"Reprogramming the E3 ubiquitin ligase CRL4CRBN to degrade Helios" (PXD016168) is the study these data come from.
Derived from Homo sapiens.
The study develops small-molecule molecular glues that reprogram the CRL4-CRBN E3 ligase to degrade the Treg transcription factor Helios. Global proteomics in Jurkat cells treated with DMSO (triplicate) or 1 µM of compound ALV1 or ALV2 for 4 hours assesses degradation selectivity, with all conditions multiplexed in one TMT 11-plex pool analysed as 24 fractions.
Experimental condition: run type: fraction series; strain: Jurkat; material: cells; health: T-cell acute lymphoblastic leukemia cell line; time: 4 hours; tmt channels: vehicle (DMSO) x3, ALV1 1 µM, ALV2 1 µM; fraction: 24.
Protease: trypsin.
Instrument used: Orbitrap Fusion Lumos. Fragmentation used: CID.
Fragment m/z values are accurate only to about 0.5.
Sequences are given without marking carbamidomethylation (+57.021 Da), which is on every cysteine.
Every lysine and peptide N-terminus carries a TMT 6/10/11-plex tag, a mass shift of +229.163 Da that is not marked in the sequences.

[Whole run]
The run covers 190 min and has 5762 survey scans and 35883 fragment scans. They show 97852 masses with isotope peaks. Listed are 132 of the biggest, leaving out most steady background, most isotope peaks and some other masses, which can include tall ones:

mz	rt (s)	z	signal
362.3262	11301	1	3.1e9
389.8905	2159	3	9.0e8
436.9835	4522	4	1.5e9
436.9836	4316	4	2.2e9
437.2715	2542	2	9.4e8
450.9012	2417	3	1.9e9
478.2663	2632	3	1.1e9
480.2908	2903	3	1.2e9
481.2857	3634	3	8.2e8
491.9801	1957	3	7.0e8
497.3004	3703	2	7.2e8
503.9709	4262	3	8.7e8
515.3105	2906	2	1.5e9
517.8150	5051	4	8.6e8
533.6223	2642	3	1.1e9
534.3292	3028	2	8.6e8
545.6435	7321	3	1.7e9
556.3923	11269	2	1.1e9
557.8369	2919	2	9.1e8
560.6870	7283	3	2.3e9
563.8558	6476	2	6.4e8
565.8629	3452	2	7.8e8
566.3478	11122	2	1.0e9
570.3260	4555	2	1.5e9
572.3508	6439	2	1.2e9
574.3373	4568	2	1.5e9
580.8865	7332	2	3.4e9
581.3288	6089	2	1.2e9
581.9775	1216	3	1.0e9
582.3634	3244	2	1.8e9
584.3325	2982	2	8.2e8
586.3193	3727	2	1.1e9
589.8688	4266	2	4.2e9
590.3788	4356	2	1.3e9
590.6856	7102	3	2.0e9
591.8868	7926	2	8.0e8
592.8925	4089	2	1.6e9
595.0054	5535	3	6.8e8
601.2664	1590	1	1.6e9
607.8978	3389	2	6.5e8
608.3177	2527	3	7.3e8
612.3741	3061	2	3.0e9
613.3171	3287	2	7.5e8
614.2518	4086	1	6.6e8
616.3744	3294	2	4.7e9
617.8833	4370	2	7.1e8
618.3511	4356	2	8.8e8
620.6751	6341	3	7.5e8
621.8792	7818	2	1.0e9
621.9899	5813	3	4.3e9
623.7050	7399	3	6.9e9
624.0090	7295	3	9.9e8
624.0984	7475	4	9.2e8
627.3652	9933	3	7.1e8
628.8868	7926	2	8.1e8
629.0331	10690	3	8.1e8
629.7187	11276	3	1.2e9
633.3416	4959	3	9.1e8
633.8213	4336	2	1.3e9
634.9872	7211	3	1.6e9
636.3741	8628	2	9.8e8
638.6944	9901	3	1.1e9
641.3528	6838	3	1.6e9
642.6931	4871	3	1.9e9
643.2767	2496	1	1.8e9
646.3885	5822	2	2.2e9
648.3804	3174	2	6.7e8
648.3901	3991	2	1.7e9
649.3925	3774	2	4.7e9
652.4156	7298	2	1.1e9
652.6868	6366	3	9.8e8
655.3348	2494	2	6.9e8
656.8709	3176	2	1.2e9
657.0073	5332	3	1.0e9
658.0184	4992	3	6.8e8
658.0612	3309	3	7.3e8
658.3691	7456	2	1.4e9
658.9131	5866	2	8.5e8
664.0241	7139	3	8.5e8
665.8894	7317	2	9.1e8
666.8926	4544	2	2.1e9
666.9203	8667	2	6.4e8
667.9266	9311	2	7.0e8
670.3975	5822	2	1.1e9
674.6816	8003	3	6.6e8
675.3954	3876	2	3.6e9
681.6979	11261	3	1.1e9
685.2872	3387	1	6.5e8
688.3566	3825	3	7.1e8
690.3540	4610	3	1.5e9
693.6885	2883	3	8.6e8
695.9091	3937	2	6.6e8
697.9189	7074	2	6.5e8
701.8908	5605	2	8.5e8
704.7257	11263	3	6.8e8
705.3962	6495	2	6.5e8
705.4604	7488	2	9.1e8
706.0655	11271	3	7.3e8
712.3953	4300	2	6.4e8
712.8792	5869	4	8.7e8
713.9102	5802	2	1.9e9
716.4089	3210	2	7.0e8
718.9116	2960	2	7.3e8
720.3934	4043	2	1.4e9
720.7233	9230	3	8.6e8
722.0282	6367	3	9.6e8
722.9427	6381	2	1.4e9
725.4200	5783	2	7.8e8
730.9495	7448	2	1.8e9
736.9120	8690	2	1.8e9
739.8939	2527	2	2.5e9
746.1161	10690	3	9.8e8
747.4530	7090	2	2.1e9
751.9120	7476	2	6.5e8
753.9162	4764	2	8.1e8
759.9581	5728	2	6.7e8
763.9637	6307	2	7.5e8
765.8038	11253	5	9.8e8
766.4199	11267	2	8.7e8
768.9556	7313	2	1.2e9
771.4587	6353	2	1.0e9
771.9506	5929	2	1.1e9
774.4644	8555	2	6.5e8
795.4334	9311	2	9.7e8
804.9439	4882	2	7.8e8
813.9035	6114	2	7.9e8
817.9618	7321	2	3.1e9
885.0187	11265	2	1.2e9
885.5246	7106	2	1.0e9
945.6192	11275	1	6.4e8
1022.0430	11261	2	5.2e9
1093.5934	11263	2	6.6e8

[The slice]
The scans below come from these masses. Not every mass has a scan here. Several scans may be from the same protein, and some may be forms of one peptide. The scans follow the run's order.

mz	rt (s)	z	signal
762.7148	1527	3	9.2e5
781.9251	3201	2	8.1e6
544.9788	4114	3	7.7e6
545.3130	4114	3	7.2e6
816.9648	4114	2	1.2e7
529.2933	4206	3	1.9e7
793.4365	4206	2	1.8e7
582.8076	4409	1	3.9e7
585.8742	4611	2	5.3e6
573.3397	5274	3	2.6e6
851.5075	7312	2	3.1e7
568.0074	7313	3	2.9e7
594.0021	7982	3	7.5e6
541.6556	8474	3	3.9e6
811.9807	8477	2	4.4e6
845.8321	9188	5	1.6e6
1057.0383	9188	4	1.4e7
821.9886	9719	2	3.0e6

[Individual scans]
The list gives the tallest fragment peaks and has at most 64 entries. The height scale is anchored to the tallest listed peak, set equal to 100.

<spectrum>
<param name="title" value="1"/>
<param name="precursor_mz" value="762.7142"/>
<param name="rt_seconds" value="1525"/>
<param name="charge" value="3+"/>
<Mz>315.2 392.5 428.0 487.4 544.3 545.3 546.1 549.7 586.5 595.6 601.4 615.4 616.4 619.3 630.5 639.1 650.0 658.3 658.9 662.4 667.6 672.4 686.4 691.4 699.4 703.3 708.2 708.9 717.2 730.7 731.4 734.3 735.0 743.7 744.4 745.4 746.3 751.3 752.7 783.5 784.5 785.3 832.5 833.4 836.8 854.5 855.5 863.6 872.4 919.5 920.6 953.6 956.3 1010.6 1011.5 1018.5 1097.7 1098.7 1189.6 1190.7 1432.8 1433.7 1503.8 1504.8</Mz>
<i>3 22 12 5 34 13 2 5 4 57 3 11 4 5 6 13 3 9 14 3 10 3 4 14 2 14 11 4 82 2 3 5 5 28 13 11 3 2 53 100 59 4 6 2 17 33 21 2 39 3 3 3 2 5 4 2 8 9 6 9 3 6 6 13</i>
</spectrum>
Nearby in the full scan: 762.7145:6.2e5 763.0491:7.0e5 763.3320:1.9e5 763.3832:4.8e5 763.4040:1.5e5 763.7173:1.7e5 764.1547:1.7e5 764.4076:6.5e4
Peak labels:
- 615.4: y7
- 686.4: y8 +A
- 783.5: y9 +P
- 392.5: y9 2+
- 854.5: y10 +A
- 428.0: y10 2+
- 953.6: y11 +V
- 1010.6: y12 +G
- 1097.7: y13 +S
- 487.4: b3 +GAE
- 601.4: b5 +GG
- 832.5: b8 +GSS
- 919.5: b9 +S
- 1189.6: b12 +GNV
- 595.6: b12 2+
- 639.1: b13 2+ +S
- 667.6: b14 2+ +G
- 1432.8: b15 +V
- 717.2: b15 2+
- 1503.8: b16 +A
- 752.7: b16 2+
- 836.8: b18 2+ +PA
- 708.2: b15-H2O 2+
- 544.3: y6 or b4
- 658.3: b6 or b14-H2O 2+
- 872.4: y21 2+ or b19 2+
- 616.4: y7 isotope
- 784.5: y9 isotope
- 833.4: b8 isotope
- 855.5: y10 isotope
- 1011.5: y12 isotope
Likeliest peptide: GAEGGGSSSGNVSGVAPAAPAGGSR - secure, 99%
From: Protein cramped-like (CRAMP1, Q96RY5)

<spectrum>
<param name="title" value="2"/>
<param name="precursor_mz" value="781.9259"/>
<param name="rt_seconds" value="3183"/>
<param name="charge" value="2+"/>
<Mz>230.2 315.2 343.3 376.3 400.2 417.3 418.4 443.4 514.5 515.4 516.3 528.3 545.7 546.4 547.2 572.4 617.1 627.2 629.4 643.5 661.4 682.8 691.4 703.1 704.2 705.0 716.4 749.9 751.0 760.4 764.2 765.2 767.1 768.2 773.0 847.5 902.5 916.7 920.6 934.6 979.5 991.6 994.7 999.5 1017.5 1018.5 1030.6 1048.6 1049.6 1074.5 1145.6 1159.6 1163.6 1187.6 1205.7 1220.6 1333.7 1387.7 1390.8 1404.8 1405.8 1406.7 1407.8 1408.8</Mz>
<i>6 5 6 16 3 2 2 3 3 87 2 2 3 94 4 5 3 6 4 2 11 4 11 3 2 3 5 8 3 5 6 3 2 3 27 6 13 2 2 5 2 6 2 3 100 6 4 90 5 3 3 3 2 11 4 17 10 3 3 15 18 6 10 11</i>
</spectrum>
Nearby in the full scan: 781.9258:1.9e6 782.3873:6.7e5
Peak labels:
- 376.3: y1 +K
- 546.4: y3 +GL
- 661.4: y4 +D
- 847.5: y6 +GE
- 934.6: y7 +S
- 991.6: y8 +G
- 1048.6: y9 +G
- 1163.6: y10 +D
- 1220.6: y11 +G
- 343.3: b1 +L
- 400.2: b2 +G
- 515.4: b3 +D
- 572.4: b4 +G
- 629.4: b5 +G
- 716.4: b6 +S
- 902.5: b8 +GE
- 1017.5: b9 +D
- 1074.5: b10 +G
- 1187.6: b11 +L
- 643.5: y4-H2O
- 1030.6: y9-H2O
- 1145.6: y10-H2O
- 999.5: b9-H2O
- 315.2: a1
- 1159.6: a11
- 773.0: prec-H2O 2+
- 516.3: b3 isotope
- 1018.5: b9 isotope
- 1049.6: y9 isotope
Likeliest peptide: LGDGGSGEDGLK - secure, 99%
From: Protein cramped-like (CRAMP1, Q96RY5)

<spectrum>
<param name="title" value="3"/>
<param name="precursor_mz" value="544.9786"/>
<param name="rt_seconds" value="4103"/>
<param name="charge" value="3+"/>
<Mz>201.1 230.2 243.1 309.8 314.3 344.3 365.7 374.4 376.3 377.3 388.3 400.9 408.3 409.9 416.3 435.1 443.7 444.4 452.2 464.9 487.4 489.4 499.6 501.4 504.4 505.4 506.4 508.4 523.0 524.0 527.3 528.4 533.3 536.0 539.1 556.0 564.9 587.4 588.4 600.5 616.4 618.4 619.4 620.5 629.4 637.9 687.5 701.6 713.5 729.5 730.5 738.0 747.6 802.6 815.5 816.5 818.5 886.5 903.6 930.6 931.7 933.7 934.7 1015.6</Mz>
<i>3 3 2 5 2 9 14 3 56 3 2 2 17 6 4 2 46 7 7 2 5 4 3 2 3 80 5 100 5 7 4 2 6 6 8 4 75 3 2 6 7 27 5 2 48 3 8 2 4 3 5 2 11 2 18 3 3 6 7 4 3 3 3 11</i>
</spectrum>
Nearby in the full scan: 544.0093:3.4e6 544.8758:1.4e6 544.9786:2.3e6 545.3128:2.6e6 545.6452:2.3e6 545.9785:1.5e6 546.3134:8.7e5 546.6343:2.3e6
Peak labels:
- 376.3: y1 +K
- 505.4: y2 +E
- 618.4: y3 +L
- 747.6: y4 +E
- 818.5: y5 +A
- 409.9: y5 2+
- 444.4: b2 +DV
- 616.4: b4 +TA
- 687.5: b5 +A
- 344.3: b5 2+
- 815.5: b6 +Q
- 408.3: b6 2+
- 886.5: b7 +A
- 443.7: b7 2+
- 1015.6: b8 +E
- 508.4: b8 2+
- 564.9: b9 2+ +L
- 629.4: b10 2+ +E
- 487.4: y2-H2O
- 600.5: y3-H2O
- 729.5: y4-H2O
- 730.5: y4-NH3
- 416.3: a2
- 539.1: prec-H2O 3+
- 377.3: y1 isotope
- 506.4: y2 isotope
- 619.4: y3 isotope
- 816.5: b6 isotope
Likeliest peptide: DVTAAQAELEK - secure, 99%
From: CDK5 regulatory subunit-associated protein 2 (CDK5RAP2, Q96SN8)

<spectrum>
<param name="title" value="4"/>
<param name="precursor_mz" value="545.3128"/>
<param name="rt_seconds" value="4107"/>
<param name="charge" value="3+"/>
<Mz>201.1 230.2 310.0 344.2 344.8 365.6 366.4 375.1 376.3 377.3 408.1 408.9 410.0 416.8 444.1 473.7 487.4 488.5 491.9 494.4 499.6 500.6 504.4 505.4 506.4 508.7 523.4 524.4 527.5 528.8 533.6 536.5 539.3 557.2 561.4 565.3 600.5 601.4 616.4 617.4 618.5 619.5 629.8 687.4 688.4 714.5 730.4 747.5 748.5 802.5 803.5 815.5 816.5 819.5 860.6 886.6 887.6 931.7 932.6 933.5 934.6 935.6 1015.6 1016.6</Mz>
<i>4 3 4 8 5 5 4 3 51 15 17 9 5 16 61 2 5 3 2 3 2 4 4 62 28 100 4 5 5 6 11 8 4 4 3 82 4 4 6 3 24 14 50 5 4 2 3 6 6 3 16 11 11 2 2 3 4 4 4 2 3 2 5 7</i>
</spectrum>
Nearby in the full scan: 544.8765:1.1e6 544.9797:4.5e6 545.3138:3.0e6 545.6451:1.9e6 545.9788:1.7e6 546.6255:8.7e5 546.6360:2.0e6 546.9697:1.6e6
Peak labels:
- 376.3: y1 +K
- 505.4: y2 +E
- 618.5: y3 +L
- 747.5: y4 +E
- 616.4: b4
- 687.4: b5 +A
- 344.2: b5 2+
- 815.5: b6 +Q
- 408.1: b6 2+
- 886.6: b7 +A
- 444.1: b7 2+
- 1015.6: b8 +E
- 508.7: b8 2+
- 565.3: b9 2+ +L
- 629.8: b10 2+ +E
- 487.4: y2-H2O
- 600.5: y3-H2O
- 601.4: y3-NH3
- 377.3: y1 isotope
- 506.4: y2 isotope
Likeliest peptide: DVTAAQAELEK isolated at M+1 - secure, 99%
From: CDK5 regulatory subunit-associated protein 2 (CDK5RAP2, Q96SN8)

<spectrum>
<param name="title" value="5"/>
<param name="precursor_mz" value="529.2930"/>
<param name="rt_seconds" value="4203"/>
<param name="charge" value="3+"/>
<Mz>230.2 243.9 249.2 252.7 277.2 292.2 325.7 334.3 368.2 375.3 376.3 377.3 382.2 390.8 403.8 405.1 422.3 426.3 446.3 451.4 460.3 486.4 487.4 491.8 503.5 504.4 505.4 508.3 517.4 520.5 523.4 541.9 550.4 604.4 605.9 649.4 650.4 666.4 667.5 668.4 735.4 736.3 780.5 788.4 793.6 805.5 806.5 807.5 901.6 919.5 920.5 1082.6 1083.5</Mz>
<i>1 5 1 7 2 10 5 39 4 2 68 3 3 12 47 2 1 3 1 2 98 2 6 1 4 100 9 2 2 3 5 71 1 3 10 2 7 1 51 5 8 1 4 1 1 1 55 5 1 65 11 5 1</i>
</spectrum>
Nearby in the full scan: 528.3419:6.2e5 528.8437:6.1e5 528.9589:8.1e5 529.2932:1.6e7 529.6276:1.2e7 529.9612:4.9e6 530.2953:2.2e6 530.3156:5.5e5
Peak labels:
- 376.3: y1 +K
- 504.4: y2 +Q
- 252.7: y2 2+
- 667.5: y3 +Y
- 334.3: y3 2+
- 780.5: y4 +L
- 390.8: y4 2+
- 426.3: y5 2+ +A
- 604.4: b4
- 735.4: b5 +M
- 368.2: b5 2+
- 806.5: b6 +A
- 403.8: b6 2+
- 919.5: b7 +L
- 460.3: b7 2+
- 1082.6: b8 +Y
- 541.9: b8 2+
- 605.9: b9 2+ +Q
- 486.4: y2-H2O
- 487.4: y2-NH3
- 650.4: y3-NH3
- 451.4: b7-H2O 2+
- 523.4: prec-H2O 3+
- 377.3: y1 isotope
- 505.4: y2 isotope
- 668.4: y3 isotope
- 736.3: b5 isotope
- 807.5: b6 isotope
- 920.5: b7 isotope
- 1083.5: b8 isotope
Likeliest peptide: ASSEMALYQK - secure, 99%
From: Mitochondrial inner membrane protein OXA1L (OXA1L, Q15070)

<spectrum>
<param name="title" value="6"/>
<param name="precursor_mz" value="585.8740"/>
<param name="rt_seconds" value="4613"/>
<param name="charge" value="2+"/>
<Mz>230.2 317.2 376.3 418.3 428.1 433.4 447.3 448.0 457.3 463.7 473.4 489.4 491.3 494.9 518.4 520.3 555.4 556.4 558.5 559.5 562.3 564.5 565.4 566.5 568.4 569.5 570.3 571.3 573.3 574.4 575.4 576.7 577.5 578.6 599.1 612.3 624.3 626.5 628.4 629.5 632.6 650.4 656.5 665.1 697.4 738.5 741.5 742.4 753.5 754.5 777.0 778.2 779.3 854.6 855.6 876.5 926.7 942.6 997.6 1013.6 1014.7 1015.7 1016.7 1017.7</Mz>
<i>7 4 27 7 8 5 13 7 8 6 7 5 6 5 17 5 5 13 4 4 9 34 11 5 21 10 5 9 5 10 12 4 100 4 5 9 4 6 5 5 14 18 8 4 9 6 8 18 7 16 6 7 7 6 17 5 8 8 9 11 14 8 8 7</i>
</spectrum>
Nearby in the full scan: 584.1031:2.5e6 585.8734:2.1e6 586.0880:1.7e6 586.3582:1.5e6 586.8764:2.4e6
Peak labels:
- 656.5: y6
- 753.5: y7 +P
- 428.1: y8 2+ +T
- 418.3: b2 +ST
- 628.4: b4 +PL
- 741.5: b5 +I
Likeliest peptide: STPLIIAAR - secure, 99%
From: Protein fem-1 homolog B (FEM1B, Q9UK73)

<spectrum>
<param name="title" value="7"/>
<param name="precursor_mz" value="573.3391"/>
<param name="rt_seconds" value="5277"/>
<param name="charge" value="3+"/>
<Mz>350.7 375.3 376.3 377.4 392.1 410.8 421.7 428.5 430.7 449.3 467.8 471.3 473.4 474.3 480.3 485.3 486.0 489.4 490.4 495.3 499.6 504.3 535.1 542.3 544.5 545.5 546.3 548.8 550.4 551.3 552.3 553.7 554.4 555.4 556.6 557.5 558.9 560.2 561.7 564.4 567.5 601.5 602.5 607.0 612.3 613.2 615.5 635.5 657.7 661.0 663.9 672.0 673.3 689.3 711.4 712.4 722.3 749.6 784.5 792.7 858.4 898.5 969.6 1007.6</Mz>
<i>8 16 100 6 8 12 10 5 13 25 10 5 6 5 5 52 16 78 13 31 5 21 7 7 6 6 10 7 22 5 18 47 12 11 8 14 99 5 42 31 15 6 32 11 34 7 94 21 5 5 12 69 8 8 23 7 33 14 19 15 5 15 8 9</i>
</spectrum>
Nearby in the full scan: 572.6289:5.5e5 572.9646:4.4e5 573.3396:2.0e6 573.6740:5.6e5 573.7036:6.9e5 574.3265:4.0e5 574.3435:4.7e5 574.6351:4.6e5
Peak labels:
- 376.3: y1 +K
- 489.4: y2 +I
- 602.5: y3 +L
- 749.6: y4 +M[+15.9949]
- 375.3: y4 2+
- 410.8: y5 2+ +A
- 467.8: y6 2+ +N
- 784.5: b5
- 898.5: b6 +N
- 969.6: b7 +A
- 485.3: b7 2+
- 558.9: b8 2+ +M[+15.9949]
- 615.5: b9 2+ +L
- 672.0: b10 2+ +I
- 567.5: prec-H2O 3+
- 377.4: y1 isotope
- 490.4: y2 isotope
Likeliest peptide: QNQALNAM[+15.9949]LIK - secure, 99%
From: CDK5 regulatory subunit-associated protein 2 (CDK5RAP2, Q96SN8)

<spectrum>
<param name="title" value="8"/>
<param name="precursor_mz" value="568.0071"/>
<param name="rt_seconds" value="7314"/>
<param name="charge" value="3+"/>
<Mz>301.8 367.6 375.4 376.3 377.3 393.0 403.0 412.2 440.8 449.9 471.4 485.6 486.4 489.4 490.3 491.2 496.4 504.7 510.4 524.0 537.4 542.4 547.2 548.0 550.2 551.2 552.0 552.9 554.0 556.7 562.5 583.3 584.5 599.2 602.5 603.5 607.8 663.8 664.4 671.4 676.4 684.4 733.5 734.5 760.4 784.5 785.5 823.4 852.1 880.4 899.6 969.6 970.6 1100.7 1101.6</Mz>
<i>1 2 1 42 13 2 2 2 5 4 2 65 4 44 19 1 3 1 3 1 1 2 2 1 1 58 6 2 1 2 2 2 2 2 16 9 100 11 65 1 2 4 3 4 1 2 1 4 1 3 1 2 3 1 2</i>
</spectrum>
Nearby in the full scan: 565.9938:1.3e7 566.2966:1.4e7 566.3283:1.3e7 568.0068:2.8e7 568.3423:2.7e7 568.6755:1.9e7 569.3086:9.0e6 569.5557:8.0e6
Relative to scan 7, this peptide measures about 16.00 Da lighter. Shared peaks include scan 7's b7, b7 2+, y1, y2 and y3. Shifted by that mass, divided by the ion's charge: scan 7's b8 2+ to 551.2, b9 2+ to 607.8, b10 2+ to 663.8, y4 to 733.5.
Peak labels:
- 376.3: y1 +K
- 489.4: y2 +I
- 602.5: y3 +L
- 733.5: y4 +M
- 393.0: b5 2+
- 449.9: b6 2+ +N
- 969.6: b7 +A
- 485.6: b7 2+
- 551.2: b8 2+ +M
- 607.8: b9 2+ +L
- 663.8: b10 2+ +I
- 880.4: b6-H2O
- 440.8: b6-H2O 2+
- 377.3: y1 isotope
- 490.3: y2 isotope
Likeliest peptide: QNQALNAMLIK - secure, 99%
From: CDK5 regulatory subunit-associated protein 2 (CDK5RAP2, Q96SN8)

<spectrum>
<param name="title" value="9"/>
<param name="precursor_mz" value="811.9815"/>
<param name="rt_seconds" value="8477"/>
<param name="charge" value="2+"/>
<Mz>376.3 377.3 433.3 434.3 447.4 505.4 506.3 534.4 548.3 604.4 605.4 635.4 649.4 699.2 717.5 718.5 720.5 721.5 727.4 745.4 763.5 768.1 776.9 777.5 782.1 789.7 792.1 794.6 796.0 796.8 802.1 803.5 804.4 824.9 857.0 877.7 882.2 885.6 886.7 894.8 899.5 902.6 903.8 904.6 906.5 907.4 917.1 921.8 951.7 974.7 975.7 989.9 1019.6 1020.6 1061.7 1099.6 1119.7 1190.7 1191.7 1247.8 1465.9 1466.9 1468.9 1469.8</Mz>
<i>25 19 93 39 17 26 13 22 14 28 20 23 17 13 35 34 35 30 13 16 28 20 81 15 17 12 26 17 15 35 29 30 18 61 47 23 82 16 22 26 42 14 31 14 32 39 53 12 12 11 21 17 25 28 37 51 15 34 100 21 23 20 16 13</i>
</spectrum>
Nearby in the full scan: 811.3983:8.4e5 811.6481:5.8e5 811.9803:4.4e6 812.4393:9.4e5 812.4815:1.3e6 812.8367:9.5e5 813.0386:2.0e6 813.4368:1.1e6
Peak labels:
- 376.3: y1 +K
- 433.3: y2 +G
- 548.3: y3 +D
- 649.4: y4 +T
- 720.5: y5 +A
- 906.5: y7 +SV
- 1019.6: y8 +L
- 377.3: b1 +F
- 505.4: b2 +Q
- 604.4: b3 +V
- 717.5: b4 +L
- 974.7: b7 +SVA
- 1190.7: b9 +TD
- 1247.8: b10 +G
- 885.6: b6-H2O
Likeliest peptide: FQVLSVATDGK - secure, 99%
From: Cytoplasmic dynein 2 intermediate chain 2 (DYNC2I2, Q96EX3)

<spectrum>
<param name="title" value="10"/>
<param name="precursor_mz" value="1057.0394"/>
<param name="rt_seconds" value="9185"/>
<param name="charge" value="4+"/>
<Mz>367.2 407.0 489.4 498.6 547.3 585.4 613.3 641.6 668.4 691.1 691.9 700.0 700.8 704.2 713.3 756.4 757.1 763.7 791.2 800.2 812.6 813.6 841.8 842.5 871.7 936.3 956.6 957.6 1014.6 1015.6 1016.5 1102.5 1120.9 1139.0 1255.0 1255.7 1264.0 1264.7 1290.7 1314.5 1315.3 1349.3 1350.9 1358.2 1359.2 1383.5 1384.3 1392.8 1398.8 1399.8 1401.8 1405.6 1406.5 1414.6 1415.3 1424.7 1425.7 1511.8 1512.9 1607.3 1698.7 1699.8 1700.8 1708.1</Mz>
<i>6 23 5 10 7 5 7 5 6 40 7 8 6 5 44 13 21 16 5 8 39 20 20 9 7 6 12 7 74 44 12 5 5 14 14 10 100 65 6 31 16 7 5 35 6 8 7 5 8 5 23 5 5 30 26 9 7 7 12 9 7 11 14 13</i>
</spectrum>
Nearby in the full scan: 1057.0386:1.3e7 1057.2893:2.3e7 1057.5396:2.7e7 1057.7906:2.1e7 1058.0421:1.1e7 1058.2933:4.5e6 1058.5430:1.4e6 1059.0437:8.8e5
Peak labels:
- 489.4: y2 +LK
- 812.6: y5 +PPE
- 407.0: y5 2+
- 956.6: y7 +GS
- 1424.7: y12
- 763.7: y13 2+ +T
- 871.7: y15 2+ +SE
- 1264.0: y22 2+
- 1314.5: y23 2+ +T
- 1414.6: y25 2+ +IS
- 547.3: b3 +TDT
- 1014.6: b8
- 1398.8: b12
- 1511.8: b13 +I
- 756.4: b13 2+
- 1350.9: b24 2+
- 713.3: y12 2+ or a5
- 1699.8: b15 or y31 2+
- 813.6: y5 isotope
- 957.6: y7 isotope
- 1015.6: b8 isotope
- 1399.8: b12 isotope
- 1425.7: y12 isotope
Likeliest peptide: TDTPPSSVPTSVISTPSTEEIQSETPGDAQGSPPELK - probable, 90%
From: Chromatin assembly factor 1 subunit B (CHAF1B, Q13112)

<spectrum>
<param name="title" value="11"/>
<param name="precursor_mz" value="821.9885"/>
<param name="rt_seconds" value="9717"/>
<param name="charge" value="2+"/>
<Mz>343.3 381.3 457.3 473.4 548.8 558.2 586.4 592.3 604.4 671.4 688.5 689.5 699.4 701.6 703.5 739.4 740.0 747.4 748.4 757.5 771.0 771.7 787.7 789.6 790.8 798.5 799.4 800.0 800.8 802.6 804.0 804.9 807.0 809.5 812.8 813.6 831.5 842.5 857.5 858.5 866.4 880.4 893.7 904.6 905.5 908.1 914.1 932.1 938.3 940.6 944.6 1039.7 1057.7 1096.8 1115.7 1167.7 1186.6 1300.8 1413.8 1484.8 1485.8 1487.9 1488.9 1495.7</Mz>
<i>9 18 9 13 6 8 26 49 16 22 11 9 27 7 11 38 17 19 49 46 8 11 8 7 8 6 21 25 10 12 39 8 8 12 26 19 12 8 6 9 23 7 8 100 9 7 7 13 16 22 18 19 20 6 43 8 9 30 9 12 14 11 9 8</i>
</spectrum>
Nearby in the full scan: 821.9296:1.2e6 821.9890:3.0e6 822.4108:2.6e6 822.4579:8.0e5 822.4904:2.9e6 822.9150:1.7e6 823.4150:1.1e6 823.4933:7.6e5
Peak labels:
- 604.4: y6
- 703.5: y7 +V
- 831.5: y8 +Q
- 944.6: y9 +I
- 1057.7: y10 +L
- 1186.6: y11 +E
- 1300.8: y12 +N
- 343.3: b1 +L
- 457.3: b2 +N
- 586.4: b3 +E
- 699.4: b4 +L
- 940.6: b6 +IQ
- 1039.7: b7 +V
- 1096.8: b8 +G
- 1167.7: b9 +A
- 671.4: a4
Likeliest peptide: LNELIQVGATTVR - secure, 99%
From: Protein cramped-like (CRAMP1, Q96RY5)

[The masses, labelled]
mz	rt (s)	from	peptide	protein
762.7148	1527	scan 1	GAEGGGSSSGNVSGVAPAAPAGGSR	CRAMP1
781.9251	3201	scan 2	LGDGGSGEDGLK	CRAMP1
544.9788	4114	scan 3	DVTAAQAELEK	CDK5RAP2
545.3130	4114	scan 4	DVTAAQAELEK isolated at M+1	CDK5RAP2
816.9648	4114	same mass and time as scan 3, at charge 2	DVTAAQAELEK	CDK5RAP2
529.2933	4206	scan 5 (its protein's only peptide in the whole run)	ASSEMALYQK	OXA1L (rests on one peptide)
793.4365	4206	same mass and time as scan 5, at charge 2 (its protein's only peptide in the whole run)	ASSEMALYQK	OXA1L (rests on one peptide)
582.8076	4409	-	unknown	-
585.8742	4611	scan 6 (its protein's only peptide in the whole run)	STPLIIAAR	FEM1B (rests on one peptide)
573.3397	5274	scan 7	QNQALNAM[+15.9949]LIK	CDK5RAP2
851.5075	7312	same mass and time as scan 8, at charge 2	QNQALNAMLIK	CDK5RAP2
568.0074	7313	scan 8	QNQALNAMLIK	CDK5RAP2
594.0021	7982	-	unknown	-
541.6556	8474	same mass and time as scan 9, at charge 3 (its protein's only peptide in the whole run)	FQVLSVATDGK	DYNC2I2 (rests on one peptide)
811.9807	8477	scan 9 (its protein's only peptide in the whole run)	FQVLSVATDGK	DYNC2I2 (rests on one peptide)
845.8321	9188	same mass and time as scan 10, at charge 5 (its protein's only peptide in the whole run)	TDTPPSSVPTSVISTPSTEEIQSETPGDAQGSPPELK	CHAF1B (rests on one peptide)
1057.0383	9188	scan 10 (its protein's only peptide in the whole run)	TDTPPSSVPTSVISTPSTEEIQSETPGDAQGSPPELK	CHAF1B (rests on one peptide)
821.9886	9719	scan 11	LNELIQVGATTVR	CRAMP1

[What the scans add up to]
- Scans 1, 2 and 11: 3 peptides of Protein cramped-like (CRAMP1, Q96RY5). These scans cover residues 5-16, 116-140 and 269-281 of its 1269 residues.
- Scans 3, 4, 7 and 8: 2 peptides of CDK5 regulatory subunit-associated protein 2 (CDK5RAP2, Q96SN8). These scans cover residues 170-180 and 1458-1468 of its 1893 residues.